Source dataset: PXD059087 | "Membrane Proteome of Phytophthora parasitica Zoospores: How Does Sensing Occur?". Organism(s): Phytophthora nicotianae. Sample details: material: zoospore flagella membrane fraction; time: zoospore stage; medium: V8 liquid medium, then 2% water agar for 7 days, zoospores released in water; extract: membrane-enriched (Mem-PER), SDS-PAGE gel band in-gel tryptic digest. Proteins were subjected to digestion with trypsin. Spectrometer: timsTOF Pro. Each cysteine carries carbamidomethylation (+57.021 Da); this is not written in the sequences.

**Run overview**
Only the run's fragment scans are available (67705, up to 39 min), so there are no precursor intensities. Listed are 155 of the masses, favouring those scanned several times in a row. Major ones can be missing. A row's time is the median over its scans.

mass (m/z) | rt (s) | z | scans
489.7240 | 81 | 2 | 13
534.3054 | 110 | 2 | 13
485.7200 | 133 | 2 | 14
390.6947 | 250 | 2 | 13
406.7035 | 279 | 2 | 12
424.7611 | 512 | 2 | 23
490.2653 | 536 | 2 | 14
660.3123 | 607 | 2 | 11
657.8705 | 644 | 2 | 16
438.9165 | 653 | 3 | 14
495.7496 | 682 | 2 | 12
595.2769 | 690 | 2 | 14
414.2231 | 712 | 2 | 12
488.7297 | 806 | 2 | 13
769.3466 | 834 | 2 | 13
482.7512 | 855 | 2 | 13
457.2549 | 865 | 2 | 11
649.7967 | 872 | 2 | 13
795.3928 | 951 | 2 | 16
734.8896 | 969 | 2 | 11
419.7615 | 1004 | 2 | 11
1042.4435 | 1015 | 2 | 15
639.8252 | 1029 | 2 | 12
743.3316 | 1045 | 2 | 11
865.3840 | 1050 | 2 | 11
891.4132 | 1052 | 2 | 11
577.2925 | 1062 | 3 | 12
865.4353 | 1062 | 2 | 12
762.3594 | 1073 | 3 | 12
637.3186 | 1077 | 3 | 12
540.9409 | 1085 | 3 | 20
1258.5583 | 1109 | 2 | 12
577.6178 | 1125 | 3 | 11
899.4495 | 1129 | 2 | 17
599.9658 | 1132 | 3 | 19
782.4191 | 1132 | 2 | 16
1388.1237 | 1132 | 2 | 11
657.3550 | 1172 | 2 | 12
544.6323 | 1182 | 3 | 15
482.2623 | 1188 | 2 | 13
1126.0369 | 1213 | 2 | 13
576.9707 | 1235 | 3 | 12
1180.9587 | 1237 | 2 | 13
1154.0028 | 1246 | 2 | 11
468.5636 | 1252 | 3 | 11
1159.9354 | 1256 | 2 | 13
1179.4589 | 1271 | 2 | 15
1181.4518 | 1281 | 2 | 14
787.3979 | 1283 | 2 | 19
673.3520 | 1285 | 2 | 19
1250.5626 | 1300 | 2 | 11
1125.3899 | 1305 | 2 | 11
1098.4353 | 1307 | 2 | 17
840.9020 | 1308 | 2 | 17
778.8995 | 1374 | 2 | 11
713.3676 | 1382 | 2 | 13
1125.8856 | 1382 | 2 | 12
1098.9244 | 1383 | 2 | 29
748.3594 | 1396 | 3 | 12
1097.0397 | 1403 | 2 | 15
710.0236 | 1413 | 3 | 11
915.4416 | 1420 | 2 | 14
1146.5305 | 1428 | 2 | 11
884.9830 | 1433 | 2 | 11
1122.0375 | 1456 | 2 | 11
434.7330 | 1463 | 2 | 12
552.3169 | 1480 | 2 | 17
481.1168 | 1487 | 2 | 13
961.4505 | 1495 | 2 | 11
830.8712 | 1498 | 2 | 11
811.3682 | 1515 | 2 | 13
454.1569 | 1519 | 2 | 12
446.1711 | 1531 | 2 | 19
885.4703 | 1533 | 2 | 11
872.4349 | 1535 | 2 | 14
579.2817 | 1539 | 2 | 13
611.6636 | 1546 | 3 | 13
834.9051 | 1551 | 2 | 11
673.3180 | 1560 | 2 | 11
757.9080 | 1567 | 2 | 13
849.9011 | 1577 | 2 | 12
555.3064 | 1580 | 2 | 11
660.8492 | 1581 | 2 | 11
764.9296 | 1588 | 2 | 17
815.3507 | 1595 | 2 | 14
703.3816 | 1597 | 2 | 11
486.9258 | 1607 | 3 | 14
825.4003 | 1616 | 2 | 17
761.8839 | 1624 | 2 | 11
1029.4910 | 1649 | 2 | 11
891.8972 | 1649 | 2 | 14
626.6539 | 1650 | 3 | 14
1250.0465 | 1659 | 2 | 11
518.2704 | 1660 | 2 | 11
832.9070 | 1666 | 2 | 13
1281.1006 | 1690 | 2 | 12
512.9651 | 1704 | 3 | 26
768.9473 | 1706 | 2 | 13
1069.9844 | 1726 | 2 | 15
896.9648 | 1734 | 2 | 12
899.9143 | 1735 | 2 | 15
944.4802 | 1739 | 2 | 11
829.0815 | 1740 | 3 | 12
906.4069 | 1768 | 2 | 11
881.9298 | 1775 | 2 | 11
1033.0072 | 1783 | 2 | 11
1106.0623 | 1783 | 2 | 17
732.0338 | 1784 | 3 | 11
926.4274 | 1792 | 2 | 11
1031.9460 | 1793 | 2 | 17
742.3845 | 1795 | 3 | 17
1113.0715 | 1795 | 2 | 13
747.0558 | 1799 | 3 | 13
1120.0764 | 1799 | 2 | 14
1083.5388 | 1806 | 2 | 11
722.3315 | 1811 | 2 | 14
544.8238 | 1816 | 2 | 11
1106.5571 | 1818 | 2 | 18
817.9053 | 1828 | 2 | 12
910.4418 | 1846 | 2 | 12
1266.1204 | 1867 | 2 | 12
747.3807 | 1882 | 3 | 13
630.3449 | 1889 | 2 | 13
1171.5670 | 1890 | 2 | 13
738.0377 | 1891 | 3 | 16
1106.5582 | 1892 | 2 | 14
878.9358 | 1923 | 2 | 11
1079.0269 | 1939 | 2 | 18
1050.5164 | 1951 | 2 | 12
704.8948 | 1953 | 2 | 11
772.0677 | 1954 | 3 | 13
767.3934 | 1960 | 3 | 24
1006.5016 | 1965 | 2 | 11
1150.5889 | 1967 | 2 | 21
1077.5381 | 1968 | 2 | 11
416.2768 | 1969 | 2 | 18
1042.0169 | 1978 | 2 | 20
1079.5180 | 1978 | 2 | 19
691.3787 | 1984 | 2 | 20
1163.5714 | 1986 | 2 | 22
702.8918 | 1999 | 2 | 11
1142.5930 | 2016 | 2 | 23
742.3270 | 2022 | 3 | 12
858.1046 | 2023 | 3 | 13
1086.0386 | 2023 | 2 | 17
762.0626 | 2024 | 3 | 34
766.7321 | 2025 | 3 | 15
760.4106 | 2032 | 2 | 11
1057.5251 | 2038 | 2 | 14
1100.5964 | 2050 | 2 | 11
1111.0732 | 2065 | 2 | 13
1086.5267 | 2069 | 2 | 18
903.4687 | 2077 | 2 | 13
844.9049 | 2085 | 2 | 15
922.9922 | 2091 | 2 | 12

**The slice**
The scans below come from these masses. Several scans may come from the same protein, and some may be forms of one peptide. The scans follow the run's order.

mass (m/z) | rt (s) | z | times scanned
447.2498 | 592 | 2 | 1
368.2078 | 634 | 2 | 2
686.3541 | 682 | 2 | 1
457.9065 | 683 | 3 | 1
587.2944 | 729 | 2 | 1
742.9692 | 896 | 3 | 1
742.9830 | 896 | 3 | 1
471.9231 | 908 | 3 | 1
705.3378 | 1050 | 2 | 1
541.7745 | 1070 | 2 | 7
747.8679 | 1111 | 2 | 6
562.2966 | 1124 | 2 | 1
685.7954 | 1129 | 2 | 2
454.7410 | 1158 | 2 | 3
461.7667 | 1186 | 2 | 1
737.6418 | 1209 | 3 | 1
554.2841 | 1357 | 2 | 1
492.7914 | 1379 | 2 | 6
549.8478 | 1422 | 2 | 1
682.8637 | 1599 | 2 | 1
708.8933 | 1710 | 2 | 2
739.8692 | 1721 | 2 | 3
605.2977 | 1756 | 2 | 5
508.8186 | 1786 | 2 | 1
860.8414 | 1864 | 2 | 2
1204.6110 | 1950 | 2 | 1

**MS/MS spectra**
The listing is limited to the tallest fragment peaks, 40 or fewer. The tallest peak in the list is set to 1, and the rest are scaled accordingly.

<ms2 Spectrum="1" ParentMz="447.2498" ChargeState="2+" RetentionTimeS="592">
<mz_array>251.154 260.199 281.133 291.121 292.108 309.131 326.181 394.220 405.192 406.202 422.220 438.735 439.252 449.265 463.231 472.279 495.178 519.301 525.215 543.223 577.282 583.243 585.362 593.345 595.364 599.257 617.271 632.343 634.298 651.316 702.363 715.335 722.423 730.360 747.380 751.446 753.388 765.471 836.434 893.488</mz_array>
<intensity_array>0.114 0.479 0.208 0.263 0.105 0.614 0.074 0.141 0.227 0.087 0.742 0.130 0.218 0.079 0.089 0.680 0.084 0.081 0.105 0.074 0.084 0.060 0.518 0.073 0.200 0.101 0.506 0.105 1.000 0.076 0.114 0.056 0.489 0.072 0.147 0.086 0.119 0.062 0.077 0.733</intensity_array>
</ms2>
Explained peaks:
y2	260.199
y4	472.279
y5	585.362
y6	722.423
b3	309.131
b4	422.220
b6	634.298
b7	747.380
b3-H2O	291.121
b3-NH3	292.108
b4-NH3	405.192
b6-NH3	617.271
b7-NH3	730.360
a3	281.133
a4	394.220
prec-NH3^2+	438.735
prec	893.488
int HLPD	463.231
Best candidate: GNHLPDLK 0.99

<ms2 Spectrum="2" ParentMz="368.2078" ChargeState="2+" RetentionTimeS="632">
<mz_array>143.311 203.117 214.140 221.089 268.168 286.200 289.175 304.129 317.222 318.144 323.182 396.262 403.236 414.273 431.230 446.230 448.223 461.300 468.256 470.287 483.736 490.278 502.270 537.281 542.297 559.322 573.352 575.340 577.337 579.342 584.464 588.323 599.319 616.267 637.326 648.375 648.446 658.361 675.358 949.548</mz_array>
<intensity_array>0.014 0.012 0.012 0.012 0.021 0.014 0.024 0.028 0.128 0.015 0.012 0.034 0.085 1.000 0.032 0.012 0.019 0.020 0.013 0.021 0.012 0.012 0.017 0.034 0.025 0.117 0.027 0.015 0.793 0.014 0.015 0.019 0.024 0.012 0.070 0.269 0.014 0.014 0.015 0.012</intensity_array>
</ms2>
Explained peaks:
y3	317.222
y4	414.273
y5	577.337
y5^2+	289.175
y6	648.375
y4-H2O	396.262
b3-H2O	304.129
int PGL	268.168
int YPG	318.144
int YPGL	431.230
Best candidate: SAYPGLK 0.99

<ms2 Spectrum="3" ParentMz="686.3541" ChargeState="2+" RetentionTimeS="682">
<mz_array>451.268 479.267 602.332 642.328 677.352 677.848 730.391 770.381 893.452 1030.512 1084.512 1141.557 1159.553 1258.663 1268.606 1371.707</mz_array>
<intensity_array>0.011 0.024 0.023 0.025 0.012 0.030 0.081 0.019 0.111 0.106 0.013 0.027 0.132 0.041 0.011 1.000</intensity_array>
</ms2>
Explained peaks:
y5	602.332
y6	730.391
y7	893.452
y8	1030.512
y9	1159.553
b4	479.267
b5	642.328
b6	770.381
b9	1084.512
y9-H2O	1141.557
a4	451.268
prec-H2O^2+	677.352
prec-NH3^2+	677.848
prec	1371.707
Best candidate: LVEHYQANELR 0.99

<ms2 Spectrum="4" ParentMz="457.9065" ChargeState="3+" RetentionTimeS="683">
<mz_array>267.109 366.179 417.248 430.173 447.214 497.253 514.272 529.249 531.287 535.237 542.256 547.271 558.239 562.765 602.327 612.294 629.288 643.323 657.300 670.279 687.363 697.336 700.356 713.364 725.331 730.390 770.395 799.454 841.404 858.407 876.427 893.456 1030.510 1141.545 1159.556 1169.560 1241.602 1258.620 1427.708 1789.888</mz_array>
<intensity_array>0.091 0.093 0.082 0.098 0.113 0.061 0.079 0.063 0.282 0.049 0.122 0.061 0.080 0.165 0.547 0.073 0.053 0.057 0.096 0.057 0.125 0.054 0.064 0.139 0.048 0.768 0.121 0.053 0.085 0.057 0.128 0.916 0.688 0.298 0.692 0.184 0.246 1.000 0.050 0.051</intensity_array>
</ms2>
The same neutral mass as scan 3, at another charge and at about the same time. Shared peaks include that scan's b6, y5, y6, y7, y8 and y9.
Explained peaks:
y3	417.248
y4	531.287
y5	602.327
y6	730.390
y7	893.456
y8	1030.510
y9	1159.556
y10	1258.620
b6	770.395
y4-NH3	514.272
y6-NH3	713.364
y7-NH3	876.427
y9-H2O	1141.545
y10-NH3	1241.602
int EH	267.109
int VEH	366.179
int EHY	430.173
Best candidate: LVEHYQANELR 0.99

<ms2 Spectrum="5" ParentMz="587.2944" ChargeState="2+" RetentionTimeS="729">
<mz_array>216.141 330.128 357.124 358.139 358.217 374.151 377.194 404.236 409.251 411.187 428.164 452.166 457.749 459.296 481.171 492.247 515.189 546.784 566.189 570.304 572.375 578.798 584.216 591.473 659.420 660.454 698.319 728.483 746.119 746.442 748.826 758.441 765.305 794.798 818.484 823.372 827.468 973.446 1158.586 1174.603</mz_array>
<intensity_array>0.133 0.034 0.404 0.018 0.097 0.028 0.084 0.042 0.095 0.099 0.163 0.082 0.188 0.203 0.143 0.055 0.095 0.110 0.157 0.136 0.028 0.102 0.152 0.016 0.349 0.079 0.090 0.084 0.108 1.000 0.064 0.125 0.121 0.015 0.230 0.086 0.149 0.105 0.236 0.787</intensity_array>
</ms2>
Explained peaks:
y4	459.296
y5	572.375
y6	659.420
y7	746.442
b3	357.124
b4	428.164
b5	515.189
y9-NH3^2+	457.749
b6-H2O	584.216
prec-NH3^2+	578.798
Best candidate: (-17.03)-QMNASSISKPK 0.90

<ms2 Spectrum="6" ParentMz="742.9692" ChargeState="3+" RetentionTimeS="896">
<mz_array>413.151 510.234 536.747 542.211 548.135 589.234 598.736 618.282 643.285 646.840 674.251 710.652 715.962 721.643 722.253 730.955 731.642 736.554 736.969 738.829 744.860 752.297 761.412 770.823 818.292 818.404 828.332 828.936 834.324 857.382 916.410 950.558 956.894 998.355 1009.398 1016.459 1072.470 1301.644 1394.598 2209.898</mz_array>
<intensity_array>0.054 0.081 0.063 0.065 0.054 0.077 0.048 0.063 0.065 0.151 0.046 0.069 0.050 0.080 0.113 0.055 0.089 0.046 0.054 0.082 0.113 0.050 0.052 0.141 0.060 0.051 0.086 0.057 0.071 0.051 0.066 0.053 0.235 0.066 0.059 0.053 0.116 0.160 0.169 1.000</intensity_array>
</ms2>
Explained peaks:
y5	643.285
y7	857.382
y10	1072.470
y10^2+	536.747
y11^2+	618.282
y14^2+	770.823
y17^2+	956.894
b6	834.324
y4-H2O	510.234
y14-CH4SO^2+	738.829
b3-NH3	413.151
prec-CH4SO^3+	721.643
prec-H2O^3+	736.969
Best candidate: QWDEQM(+15.99)TGYGGTDVDDHTR 0.90

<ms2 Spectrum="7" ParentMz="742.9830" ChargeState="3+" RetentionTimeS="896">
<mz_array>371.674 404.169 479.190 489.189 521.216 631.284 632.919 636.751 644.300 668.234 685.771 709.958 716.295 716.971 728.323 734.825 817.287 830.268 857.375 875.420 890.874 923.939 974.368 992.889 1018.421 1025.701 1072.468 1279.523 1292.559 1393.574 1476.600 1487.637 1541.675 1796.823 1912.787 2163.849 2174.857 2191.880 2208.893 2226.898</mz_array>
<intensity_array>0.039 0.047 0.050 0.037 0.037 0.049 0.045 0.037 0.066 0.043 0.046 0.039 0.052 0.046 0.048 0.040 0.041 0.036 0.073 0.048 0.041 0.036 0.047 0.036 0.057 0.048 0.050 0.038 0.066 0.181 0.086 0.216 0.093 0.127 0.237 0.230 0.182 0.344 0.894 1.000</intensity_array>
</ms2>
Explained peaks:
y6^2+	371.674
y7	857.375
y10	1072.468
y12	1292.559
y13	1393.574
y17	1912.787
y16-NH3^2+	890.874
b6-NH3	817.287
b8-H2O	974.368
prec	2226.898
Best candidate: QWDEQM(+15.99)TGYGGTDVDDHTR 0.90

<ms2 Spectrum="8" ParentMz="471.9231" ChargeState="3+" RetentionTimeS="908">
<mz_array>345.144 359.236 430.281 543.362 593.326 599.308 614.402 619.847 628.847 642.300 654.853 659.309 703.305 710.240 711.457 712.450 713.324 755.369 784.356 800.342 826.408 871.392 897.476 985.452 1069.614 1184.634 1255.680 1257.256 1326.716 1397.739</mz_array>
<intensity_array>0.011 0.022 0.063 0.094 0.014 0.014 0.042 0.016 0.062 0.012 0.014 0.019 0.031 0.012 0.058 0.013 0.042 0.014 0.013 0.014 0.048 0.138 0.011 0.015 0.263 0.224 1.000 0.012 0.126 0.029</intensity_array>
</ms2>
Explained peaks: none made
Best candidate: unidentified

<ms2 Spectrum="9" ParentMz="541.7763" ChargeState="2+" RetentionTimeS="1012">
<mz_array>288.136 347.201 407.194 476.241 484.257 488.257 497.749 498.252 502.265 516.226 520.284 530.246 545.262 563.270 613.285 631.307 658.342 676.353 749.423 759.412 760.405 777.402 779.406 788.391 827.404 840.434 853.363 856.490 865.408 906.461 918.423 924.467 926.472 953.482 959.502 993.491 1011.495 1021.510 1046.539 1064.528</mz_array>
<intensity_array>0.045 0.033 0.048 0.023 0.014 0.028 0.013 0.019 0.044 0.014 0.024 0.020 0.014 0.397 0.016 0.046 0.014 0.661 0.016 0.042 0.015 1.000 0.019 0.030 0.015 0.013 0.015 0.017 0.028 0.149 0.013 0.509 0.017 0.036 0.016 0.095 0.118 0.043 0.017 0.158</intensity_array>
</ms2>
Explained peaks:
y4	476.241
y5	563.270
y6	676.353
y7	777.402
y8	924.467
y9	1011.495
b4	407.194
b5	520.284
y5-H2O	545.262
y6-H2O	658.342
y8-H2O	906.461
y9-H2O	993.491
y9-NH3^2+	497.749
b3-H2O	288.136
b5-H2O	502.265
b9-H2O	918.423
Best candidate: ASFTLSEAEK 0.99

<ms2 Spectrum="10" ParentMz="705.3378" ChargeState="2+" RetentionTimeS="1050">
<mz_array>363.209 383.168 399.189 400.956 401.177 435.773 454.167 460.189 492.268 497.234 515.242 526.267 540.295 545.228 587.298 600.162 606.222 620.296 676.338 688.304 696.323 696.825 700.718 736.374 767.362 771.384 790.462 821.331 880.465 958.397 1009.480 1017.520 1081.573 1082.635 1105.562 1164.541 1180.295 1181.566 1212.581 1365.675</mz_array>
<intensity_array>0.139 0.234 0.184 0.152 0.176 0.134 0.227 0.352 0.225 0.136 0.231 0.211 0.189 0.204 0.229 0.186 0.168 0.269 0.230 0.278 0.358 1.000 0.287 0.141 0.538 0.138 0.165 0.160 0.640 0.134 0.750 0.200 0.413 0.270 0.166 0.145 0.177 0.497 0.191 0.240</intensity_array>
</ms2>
Explained peaks:
y6	767.362
y8	1009.480
y10	1181.566
b4	401.177
y10-NH3	1164.541
b4-H2O	383.168
prec-H2O^2+	696.323
Best candidate: NNTAELFEQSEK 0.90

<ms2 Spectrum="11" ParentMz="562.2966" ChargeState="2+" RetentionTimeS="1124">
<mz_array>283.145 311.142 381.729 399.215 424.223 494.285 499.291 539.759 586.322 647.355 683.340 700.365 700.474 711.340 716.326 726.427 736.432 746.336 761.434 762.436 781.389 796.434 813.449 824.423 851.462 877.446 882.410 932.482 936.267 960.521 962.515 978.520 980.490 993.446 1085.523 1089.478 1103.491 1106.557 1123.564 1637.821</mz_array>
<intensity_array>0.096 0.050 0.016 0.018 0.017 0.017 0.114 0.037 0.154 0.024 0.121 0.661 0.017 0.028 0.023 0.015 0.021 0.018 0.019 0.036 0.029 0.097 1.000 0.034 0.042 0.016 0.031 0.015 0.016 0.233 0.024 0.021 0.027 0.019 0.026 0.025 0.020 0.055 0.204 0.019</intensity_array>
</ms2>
Explained peaks:
y5	499.291
y6	586.322
y7	700.365
y8	813.449
y9	960.521
b2	311.142
b3	424.223
y7-NH3	683.340
y8-NH3	796.434
a2	283.145
Best candidate: YFINSPTGPK 0.99

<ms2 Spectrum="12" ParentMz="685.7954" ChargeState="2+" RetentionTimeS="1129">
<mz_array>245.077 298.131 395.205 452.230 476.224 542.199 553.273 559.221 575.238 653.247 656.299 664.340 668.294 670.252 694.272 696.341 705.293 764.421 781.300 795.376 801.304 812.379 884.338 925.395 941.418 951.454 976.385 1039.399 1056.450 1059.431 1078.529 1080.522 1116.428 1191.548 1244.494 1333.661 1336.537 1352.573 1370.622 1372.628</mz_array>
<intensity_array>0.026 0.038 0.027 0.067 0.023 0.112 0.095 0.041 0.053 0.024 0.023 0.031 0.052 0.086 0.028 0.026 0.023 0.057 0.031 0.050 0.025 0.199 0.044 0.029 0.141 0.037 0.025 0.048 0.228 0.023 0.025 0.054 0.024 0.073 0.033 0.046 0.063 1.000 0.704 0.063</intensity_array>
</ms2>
Explained peaks:
y3	395.205
y4	452.230
y5	553.273
y7	812.379
y8	941.418
y9	1056.450
b4	559.221
b8	976.385
b4-NH3	542.199
b5-NH3	670.252
b6-NH3	801.304
Best candidate: QWDEQMTGYGR 0.99

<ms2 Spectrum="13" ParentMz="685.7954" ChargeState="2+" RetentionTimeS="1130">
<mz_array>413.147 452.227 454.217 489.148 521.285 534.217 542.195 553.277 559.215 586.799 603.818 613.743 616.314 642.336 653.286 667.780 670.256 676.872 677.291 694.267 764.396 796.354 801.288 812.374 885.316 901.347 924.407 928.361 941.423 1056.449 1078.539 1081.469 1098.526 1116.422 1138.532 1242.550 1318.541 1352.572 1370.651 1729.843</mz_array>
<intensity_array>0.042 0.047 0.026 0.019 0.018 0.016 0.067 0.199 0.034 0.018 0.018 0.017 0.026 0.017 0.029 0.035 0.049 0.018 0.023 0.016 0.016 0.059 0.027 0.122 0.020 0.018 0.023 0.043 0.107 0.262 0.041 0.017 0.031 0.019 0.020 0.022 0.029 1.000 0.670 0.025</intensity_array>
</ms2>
Same precursor as scan 12 and at about the same time. Recurring here: scan 12's b4, y4, y5, y7, y8 and y9.
Explained peaks:
y4	452.227
y5	553.277
y7	812.374
y8	941.423
y9	1056.449
b4	559.215
y8-NH3	924.407
b3-NH3	413.147
b4-NH3	542.195
b5-NH3	670.256
b6-NH3	801.288
b7-H2O	901.347
prec-NH3^2+	677.291
Best candidate: QWDEQMTGYGR 0.99

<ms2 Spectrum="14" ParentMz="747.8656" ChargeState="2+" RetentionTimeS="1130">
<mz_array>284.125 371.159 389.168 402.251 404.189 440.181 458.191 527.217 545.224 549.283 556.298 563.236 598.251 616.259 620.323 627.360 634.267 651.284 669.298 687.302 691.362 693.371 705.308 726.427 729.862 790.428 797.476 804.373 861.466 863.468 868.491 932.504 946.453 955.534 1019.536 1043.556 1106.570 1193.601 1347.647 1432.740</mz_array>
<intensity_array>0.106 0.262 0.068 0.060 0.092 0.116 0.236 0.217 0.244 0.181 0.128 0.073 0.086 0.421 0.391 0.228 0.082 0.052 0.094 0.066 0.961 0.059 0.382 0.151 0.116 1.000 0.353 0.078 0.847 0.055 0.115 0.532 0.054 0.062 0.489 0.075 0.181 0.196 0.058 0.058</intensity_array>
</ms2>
Explained peaks:
y3	402.251
y4	549.283
y5	620.323
y6	691.362
y7	790.428
y8	861.466
y9	932.504
y10	1019.536
y11	1106.570
y12	1193.601
b4	389.168
b6	563.236
b7	634.267
b8	705.308
b9	804.373
b11	946.453
y6-CH4SO	627.360
y7-CH4SO	726.427
y10-CH4SO	955.534
b3-H2O	284.125
b4-H2O	371.159
b5-H2O	458.191
b6-H2O	545.224
b7-H2O	616.259
b8-H2O	687.302
Best candidate: (+42.01)-ASTSSSAAVAAM(+15.99)VQR 0.99

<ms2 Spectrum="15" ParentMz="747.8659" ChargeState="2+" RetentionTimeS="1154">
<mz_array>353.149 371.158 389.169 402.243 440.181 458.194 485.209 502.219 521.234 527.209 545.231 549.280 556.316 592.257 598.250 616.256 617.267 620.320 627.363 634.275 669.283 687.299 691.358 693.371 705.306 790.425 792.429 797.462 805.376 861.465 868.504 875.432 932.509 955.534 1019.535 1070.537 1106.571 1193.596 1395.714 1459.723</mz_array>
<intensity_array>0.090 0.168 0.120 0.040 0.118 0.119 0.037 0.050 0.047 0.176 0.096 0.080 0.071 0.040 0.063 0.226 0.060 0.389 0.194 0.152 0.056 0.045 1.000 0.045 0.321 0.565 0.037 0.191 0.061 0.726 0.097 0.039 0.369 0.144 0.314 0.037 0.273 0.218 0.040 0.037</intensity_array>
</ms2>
The same precursor as scan 14 and at about the same time. Recurring here: that scan's y5, y6, y7, y8, y9, y10, y11 and y12.
Explained peaks:
y3	402.243
y4	549.280
y5	620.320
y6	691.358
y7	790.425
y8	861.465
y9	932.509
y10	1019.535
y11	1106.571
y12	1193.596
b4	389.169
b7	634.275
b8	705.306
y6-CH4SO	627.363
y8-CH4SO	797.462
y9-CH4SO	868.504
y10-CH4SO	955.534
b4-H2O	371.158
b5-H2O	458.194
b7-H2O	616.256
b8-H2O	687.299
Best candidate: (+42.01)-ASTSSSAAVAAM(+15.99)VQR 0.99

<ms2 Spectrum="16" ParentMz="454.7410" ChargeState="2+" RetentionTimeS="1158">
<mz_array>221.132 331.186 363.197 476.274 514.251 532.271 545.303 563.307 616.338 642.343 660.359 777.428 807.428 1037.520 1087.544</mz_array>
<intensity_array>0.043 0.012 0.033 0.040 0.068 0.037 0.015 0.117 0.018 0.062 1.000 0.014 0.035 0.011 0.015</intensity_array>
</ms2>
Explained peaks:
y4	476.274
y5	563.307
y6	660.359
y7	807.428
y5-H2O	545.303
y6-H2O	642.343
a2	221.132
int PSLTD	514.251
Best candidate: TFPSLTDK 0.99

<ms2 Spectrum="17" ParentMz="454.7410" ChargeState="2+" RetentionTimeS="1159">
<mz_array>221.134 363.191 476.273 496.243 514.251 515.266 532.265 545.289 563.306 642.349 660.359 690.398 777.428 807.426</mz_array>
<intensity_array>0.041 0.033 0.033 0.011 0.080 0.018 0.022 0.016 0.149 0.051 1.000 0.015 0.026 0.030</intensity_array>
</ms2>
The same precursor as scan 16 and at about the same time. Shared peaks include scan 16's y4, y5, y6 and y7.
Explained peaks:
y3	363.191
y4	476.273
y5	563.306
y6	660.359
y7	807.426
y6-H2O	642.349
int PSLTD	514.251
Best candidate: TFPSLTDK 0.99

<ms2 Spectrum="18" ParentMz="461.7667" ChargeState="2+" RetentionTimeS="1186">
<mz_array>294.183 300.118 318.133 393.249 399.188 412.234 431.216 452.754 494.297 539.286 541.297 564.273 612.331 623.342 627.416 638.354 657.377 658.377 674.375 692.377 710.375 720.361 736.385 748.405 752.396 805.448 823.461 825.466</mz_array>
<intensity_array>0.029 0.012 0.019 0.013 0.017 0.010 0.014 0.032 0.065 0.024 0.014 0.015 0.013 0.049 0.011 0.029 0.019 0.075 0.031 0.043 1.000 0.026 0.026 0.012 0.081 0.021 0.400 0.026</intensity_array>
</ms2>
Explained peaks:
y2	294.183
y3	393.249
y4	494.297
y5	623.342
y6	710.375
y7	823.461
y7^2+	412.234
y7-H2O	805.448
int SET-H2O	300.118
int SET	318.133
int LSET	431.216
Best candidate: VLSETVFK 0.99

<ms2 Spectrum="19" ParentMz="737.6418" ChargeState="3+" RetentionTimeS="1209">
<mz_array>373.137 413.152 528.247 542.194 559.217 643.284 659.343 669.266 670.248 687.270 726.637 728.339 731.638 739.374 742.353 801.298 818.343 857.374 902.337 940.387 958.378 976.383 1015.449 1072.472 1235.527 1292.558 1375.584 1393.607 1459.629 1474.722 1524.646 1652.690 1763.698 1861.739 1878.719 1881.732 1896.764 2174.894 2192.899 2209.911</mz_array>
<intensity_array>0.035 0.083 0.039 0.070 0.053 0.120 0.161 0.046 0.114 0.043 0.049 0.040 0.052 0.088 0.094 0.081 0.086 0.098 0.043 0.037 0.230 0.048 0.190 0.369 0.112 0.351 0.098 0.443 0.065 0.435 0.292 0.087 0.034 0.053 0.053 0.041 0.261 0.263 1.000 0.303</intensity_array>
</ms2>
Against scan 6, this peptide measures about 15.98 Da lighter. Shared peaks include that scan's y5, y7 and y10.
Explained peaks:
y4	528.247
y5	643.284
y6	742.353
y7	857.374
y9	1015.449
y10	1072.472
y11	1235.527
y12	1292.558
y13	1393.607
y14	1524.646
y15	1652.690
y17	1896.764
b4	559.217
b5	687.270
b8	976.383
y13-H2O	1375.584
y15-NH3^2+	818.343
y17-NH3^2+	940.387
b3-NH3	413.152
b4-NH3	542.194
b5-H2O	669.266
b5-NH3	670.248
b6-NH3	801.298
b7-NH3	902.337
b8-H2O	958.378
prec-H2O^3+	731.638
int DEQ	373.137
Best candidate: QWDEQMTGYGGTDVDDHTR 0.99

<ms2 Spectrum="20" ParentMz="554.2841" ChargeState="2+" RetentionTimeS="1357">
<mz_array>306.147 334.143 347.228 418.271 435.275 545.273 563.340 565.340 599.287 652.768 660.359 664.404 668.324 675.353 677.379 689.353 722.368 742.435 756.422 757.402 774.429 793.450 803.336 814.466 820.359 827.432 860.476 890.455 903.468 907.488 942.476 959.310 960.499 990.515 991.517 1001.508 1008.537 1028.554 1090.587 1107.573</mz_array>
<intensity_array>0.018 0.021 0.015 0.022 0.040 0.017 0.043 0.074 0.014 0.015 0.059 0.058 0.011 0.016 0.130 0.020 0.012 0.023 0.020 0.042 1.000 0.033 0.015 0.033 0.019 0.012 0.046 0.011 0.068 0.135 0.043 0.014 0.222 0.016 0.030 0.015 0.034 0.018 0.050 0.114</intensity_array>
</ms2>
Explained peaks:
y3	435.275
y4	563.340
y5	677.379
y6	774.429
y7	903.468
y8	960.499
b3	334.143
b7	820.359
y5-NH3	660.359
y6-NH3	757.402
y8-H2O	942.476
b7-NH3	803.336
a3	306.147
prec-H2O^2+	545.273
prec	1107.573
Best candidate: FGEPNQFIR 0.99
Probable second peptide in the scan: VTNEVFALSK, 2+, precursor 554.31. Ions: y4 418.271, y5 565.340, y6 664.404, y7 793.450

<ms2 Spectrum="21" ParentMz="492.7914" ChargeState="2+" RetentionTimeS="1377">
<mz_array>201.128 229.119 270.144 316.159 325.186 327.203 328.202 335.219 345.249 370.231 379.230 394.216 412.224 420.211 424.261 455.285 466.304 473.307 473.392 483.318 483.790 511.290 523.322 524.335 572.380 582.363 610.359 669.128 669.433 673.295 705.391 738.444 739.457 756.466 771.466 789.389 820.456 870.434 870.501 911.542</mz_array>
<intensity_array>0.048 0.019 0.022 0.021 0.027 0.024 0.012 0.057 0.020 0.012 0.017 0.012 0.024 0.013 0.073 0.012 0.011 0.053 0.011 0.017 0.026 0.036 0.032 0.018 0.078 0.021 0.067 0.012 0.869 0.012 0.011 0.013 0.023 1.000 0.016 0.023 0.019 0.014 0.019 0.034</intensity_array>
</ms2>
Explained peaks:
y3	345.249
y4	473.307
y5	572.380
y6	669.433
y6^2+	335.219
y7	756.466
b2	229.119
y7-H2O	738.444
b8-H2O	820.456
prec-H2O^2+	483.790
int PVQ	325.186
int VQV	327.203
int PVQVV	523.322
Best candidate: DLSPVQVVK 0.99

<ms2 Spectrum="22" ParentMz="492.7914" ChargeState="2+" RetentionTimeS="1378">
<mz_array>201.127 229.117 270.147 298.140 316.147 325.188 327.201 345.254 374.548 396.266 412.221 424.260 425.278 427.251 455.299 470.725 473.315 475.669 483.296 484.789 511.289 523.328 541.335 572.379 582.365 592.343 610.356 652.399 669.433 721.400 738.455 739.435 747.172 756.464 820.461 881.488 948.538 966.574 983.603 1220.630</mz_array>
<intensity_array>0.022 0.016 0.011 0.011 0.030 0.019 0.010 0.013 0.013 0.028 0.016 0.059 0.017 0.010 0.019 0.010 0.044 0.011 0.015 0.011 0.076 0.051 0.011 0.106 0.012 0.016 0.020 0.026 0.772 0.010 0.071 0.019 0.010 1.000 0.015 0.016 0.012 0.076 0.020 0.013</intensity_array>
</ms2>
The same precursor as scan 21 and at about the same time. The peaks in common include that scan's b2, y3, y4, y5, y6 and y7.
Explained peaks:
y3	345.254
y4	473.315
y5	572.379
y6	669.433
y7	756.464
b2	229.117
b3	316.147
y4-H2O	455.299
y6-NH3	652.399
y7-H2O	738.455
y7-NH3	739.435
b3-H2O	298.140
b7-H2O	721.400
b8-H2O	820.461
a2	201.127
int PVQ	325.188
int SPVQ	412.221
int PVQV	424.260
int PVQVV	523.328
Best candidate: DLSPVQVVK 0.99

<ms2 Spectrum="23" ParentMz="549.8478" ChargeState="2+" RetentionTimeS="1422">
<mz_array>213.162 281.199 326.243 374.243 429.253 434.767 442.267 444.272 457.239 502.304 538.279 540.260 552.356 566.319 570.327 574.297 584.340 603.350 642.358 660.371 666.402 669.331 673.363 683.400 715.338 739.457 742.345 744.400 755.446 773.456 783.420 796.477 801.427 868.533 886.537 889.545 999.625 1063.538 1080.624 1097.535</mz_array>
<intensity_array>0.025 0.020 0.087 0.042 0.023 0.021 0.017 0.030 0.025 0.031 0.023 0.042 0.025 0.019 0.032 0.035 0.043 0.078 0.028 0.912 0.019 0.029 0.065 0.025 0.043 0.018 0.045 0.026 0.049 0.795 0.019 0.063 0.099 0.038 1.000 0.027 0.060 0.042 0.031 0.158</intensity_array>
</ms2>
Explained peaks:
y4	374.243
y5	502.304
y6	603.350
y7	660.371
y8	773.456
y9	886.537
y10	999.625
b2	213.162
b3	326.243
y7-H2O	642.358
y8-H2O	755.446
y9-H2O	868.533
y9-H2O^2+	434.767
Best candidate: VIIIGTQAVGK 0.99

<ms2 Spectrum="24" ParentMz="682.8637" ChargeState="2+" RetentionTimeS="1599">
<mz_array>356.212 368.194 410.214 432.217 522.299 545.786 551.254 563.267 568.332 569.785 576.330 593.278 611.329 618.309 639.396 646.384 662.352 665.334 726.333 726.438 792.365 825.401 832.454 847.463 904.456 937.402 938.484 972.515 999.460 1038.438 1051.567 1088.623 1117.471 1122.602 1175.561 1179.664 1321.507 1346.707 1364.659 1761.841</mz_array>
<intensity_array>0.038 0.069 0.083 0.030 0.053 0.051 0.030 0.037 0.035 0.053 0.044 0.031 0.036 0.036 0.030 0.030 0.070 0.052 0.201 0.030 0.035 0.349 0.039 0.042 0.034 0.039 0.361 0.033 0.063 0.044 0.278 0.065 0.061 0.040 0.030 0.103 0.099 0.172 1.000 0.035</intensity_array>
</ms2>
Explained peaks:
y5	563.267
y6	726.333
y7	825.401
y8	938.484
y9	1051.567
y10	1122.602
b6-H2O	522.299
Best candidate: ANGALIVYDVSDK 0.99

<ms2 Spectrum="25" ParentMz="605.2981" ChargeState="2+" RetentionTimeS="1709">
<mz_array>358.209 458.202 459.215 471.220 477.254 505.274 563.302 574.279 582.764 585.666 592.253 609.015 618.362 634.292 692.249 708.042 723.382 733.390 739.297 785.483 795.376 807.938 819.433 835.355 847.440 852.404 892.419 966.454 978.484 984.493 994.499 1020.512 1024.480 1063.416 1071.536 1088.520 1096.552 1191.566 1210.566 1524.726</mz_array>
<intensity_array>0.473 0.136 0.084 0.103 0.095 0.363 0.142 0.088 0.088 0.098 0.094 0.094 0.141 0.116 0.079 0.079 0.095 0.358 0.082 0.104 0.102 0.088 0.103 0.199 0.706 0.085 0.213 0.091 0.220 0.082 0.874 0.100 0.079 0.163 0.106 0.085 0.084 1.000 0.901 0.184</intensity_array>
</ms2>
Explained peaks:
y4	358.209
y5	505.274
y6	618.362
y7	733.390
y8	847.440
y9	994.499
b7-NH3	835.355
Best candidate: NTFNDIFPGGK 0.99

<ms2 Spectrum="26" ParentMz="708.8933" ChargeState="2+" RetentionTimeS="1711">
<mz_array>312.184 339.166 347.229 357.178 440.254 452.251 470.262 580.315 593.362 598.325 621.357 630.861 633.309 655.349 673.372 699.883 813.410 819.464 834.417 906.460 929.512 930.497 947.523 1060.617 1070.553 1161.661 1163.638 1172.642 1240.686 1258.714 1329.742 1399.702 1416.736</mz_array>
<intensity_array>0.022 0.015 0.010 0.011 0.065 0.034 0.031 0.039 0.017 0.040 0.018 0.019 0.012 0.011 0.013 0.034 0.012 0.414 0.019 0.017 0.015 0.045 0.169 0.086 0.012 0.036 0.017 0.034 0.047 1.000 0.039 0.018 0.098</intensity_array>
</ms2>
Explained peaks:
y3	347.229
y5	593.362
y7	819.464
y8	947.523
y9	1060.617
y10	1161.661
y11	1258.714
y12	1329.742
b4	357.178
b5	470.262
b6	598.325
b10	1070.553
y8-H2O	929.512
y8-NH3	930.497
y11-H2O	1240.686
b4-H2O	339.166
b5-H2O	452.251
b6-H2O	580.315
prec-H2O^2+	699.883
int PTLQ	440.254
Best candidate: SAPTLQPEFVTVK 0.99

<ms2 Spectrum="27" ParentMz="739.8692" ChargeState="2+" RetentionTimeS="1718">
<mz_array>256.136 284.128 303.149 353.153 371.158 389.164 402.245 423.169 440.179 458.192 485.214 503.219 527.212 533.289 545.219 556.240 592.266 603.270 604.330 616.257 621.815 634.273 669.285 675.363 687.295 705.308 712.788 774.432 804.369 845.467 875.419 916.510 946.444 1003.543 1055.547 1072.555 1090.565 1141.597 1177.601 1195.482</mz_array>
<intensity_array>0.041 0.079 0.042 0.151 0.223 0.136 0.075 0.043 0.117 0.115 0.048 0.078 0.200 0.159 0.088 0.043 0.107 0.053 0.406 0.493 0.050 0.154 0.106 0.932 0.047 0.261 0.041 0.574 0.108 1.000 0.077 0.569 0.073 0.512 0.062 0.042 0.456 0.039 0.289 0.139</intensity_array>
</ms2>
Relative to scan 14, this peptide measures about 15.99 Da lighter. The peaks in common include scan 14's b4, b7, b8, b9, b11 and y3. Shifted by that mass: that scan's y4 to 533.289, y5 to 604.330, y6 to 675.363, y7 to 774.432, y8 to 845.467.
Explained peaks:
y3	402.245
y4	533.289
y5	604.330
y6	675.363
y7	774.432
y8	845.467
y9	916.510
y10	1003.543
y11	1090.565
y12	1177.601
b4	389.164
b7	634.273
b8	705.308
b9	804.369
b10	875.419
b11	946.444
y11-H2O	1072.555
b3-H2O	284.128
b4-H2O	371.158
b5-H2O	458.192
b6-H2O	545.219
b7-H2O	616.257
b8-H2O	687.295
Best candidate: (+42.01)-ASTSSSAAVAAMVQR 0.99

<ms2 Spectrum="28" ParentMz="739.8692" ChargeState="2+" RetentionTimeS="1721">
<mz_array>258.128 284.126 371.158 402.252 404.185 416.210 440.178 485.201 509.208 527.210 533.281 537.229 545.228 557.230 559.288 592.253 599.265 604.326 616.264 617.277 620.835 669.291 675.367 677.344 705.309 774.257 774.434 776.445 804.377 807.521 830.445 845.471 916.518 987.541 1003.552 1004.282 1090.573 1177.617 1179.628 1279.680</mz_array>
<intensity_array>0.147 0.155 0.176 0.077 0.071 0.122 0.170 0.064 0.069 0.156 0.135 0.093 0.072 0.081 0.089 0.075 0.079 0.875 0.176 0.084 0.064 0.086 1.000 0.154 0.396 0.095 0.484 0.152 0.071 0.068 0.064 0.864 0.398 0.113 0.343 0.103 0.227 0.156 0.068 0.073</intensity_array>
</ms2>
The same precursor as scan 27 and at about the same time. The peaks in common include scan 27's y5, y6, y7, y8, y9, y10, y11 and y12.
Explained peaks:
y3	402.252
y4	533.281
y5	604.326
y6	675.367
y7	774.434
y8	845.471
y9	916.518
y10	1003.552
y11	1090.573
y12	1177.617
b8	705.309
b9	804.377
b3-H2O	284.126
b4-H2O	371.158
b6-H2O	545.228
b7-H2O	616.264
Best candidate: (+42.01)-ASTSSSAAVAAMVQR 0.99

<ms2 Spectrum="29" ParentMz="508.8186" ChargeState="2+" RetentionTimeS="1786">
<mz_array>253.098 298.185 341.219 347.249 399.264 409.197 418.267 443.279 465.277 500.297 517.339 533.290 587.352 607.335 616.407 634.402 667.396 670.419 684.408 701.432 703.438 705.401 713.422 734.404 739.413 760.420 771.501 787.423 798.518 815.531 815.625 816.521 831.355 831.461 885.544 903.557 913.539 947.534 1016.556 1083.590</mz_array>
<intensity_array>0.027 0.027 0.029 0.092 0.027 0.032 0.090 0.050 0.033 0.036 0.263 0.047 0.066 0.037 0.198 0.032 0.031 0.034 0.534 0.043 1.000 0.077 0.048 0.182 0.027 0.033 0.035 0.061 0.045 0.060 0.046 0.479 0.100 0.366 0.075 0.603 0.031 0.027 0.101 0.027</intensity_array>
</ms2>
Explained peaks:
y4	418.267
y5	517.339
y6	616.407
y7	703.438
y8	816.521
y9	903.557
b7	670.419
y8-H2O	798.518
y9-H2O	885.544
y9-H2O^2+	443.279
int ISVV	399.264
Best candidate: LSISVVALSK 0.90

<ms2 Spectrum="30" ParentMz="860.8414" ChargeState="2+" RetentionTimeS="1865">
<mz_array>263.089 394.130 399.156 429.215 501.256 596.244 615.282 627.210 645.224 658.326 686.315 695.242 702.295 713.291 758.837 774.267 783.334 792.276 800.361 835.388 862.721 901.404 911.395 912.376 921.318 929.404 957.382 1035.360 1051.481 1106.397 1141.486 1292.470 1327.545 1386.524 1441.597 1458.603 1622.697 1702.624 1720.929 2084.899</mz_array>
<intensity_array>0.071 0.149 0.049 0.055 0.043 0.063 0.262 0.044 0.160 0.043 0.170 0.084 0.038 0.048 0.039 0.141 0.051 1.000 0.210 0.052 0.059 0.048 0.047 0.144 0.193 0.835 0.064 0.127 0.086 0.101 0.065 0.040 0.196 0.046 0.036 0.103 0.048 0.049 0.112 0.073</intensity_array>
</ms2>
Explained peaks:
y2	263.089
y3	394.130
y7	792.276
y8	921.318
y9	1035.360
y10	1106.397
y12	1292.470
b3	429.215
b5	615.282
b6	686.315
b7	800.361
b8	929.404
b10	1141.486
b12	1327.545
b13	1458.603
y7-H2O	774.267
b7-NH3	783.334
b8-H2O	911.395
b8-NH3	912.376
a6	658.326
a8	901.404
int EPDG	399.156
int PDGEMD	645.224
Best candidate: WELGEANEPDGEMDE 0.99

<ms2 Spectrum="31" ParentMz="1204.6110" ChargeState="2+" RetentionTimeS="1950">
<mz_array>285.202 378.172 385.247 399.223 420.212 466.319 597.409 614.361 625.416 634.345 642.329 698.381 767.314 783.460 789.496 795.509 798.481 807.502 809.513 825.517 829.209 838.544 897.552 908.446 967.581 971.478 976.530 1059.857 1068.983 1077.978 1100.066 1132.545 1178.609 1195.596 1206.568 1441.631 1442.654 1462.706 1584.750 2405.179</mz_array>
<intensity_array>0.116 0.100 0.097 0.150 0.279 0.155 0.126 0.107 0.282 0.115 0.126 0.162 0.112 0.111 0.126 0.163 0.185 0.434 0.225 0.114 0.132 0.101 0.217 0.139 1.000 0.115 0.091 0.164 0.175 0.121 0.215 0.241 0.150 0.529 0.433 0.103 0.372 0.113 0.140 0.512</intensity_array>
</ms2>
Explained peaks:
y13	1441.631
b4	399.223
b10	967.581
b8-H2O	807.502
prec-H2O^2+	1195.596
int ITVA	385.247
Best candidate: EAVVIITVAAPASEDDEEPEPVK 0.60

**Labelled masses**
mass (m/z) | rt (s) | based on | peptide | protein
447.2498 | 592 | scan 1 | GNHLPDLK | Mitochondrial inner membrane protease subunit 1 (A0A0W8CZ37)
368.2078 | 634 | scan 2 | SAYPGLK | Thioredoxin-like fold domain-containing protein (A0A0W8BXY3)
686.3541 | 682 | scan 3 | LVEHYQANELR | Thioredoxin-like fold domain-containing protein (A0A0W8BXY3)
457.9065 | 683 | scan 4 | LVEHYQANELR | Thioredoxin-like fold domain-containing protein (A0A0W8BXY3)
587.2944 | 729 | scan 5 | (-17.03)-QMNASSISKPK | Uncharacterized protein (W2H504)
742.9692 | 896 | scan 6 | QWDEQM(+15.99)TGYGGTDVDDHTR | Thioredoxin-like fold domain-containing protein (A0A0W8BXY3)
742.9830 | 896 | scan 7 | QWDEQM(+15.99)TGYGGTDVDDHTR | Thioredoxin-like fold domain-containing protein (A0A0W8BXY3)
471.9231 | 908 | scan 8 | unassigned | -
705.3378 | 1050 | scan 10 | NNTAELFEQSEK | Uncharacterized protein (W2HU33)
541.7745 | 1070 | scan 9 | ASFTLSEAEK | Uncharacterized protein (W2H504)
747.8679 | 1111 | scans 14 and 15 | (+42.01)-ASTSSSAAVAAM(+15.99)VQR | Uncharacterized protein (W2H504)
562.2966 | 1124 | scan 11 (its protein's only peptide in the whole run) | YFINSPTGPK | Mitochondrial pyruvate carrier (W2LT05) (rests on one peptide)
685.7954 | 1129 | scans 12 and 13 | QWDEQMTGYGR | a variant or close relative of Thioredoxin-like fold domain-containing protein (A0A0W8BXY3)
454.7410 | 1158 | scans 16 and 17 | TFPSLTDK | Thioredoxin-like fold domain-containing protein (A0A0W8BXY3)
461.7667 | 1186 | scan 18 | VLSETVFK | Uncharacterized protein (W2HU33)
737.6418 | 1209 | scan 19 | QWDEQMTGYGGTDVDDHTR | Thioredoxin-like fold domain-containing protein (A0A0W8BXY3)
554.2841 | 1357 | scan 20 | FGEPNQFIR | Uncharacterized protein (W2HU33)
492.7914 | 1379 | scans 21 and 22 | DLSPVQVVK | Thioredoxin-like fold domain-containing protein (A0A0W8BXY3)
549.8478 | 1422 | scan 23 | VIIIGTQAVGK | Uncharacterized protein (W2HU33)
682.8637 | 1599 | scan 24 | ANGALIVYDVSDK | Uncharacterized protein (W2HU33)
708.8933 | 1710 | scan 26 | SAPTLQPEFVTVK | Uncharacterized protein (W2HU33)
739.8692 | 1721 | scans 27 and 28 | (+42.01)-ASTSSSAAVAAMVQR | Uncharacterized protein (W2H504)
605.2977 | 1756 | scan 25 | NTFNDIFPGGK | Uncharacterized protein (W2HU33)
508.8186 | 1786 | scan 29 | LSISVVALSK | Uncharacterized protein (W2H504)
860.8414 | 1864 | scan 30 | WELGEANEPDGEMDE | Mitochondrial inner membrane protease subunit 1 (A0A0W8CZ37)
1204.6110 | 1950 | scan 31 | EAVVIITVAAPASEDDEEPEPVK (uncertain) | Uncharacterized protein (W2H504), if the peptide is right

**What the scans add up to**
- Scans 1 and 30: 2 peptides of Mitochondrial inner membrane protease subunit 1 (AM587_10010839, A0A0W8CZ37). These scans cover residues 251-273 of its 273 residues.
- Scans 2, 3, 4, 6, 7, 12, 13, 16, 17, 19, 21 and 22: 6 peptides of Thioredoxin-like fold domain-containing protein (AM587_10002894, A0A0W8BXY3) or of its close relatives.
- Scans 5, 9, 14, 15, 27, 28 and 29: 4 peptides of Uncharacterized protein (L914_05891, W2H504). These scans cover residues 2-16, 371-390 and 422-432 of its 493 residues. Scan 31 may belong here too.
- Scans 10, 18, 20, 23, 24, 25 and 26: 7 peptides of Uncharacterized protein (L916_20768, W2HU33). These scans cover residues 24-34, 51-63, 71-79, 102-125, 175-182 and 217-228 of its 315 residues.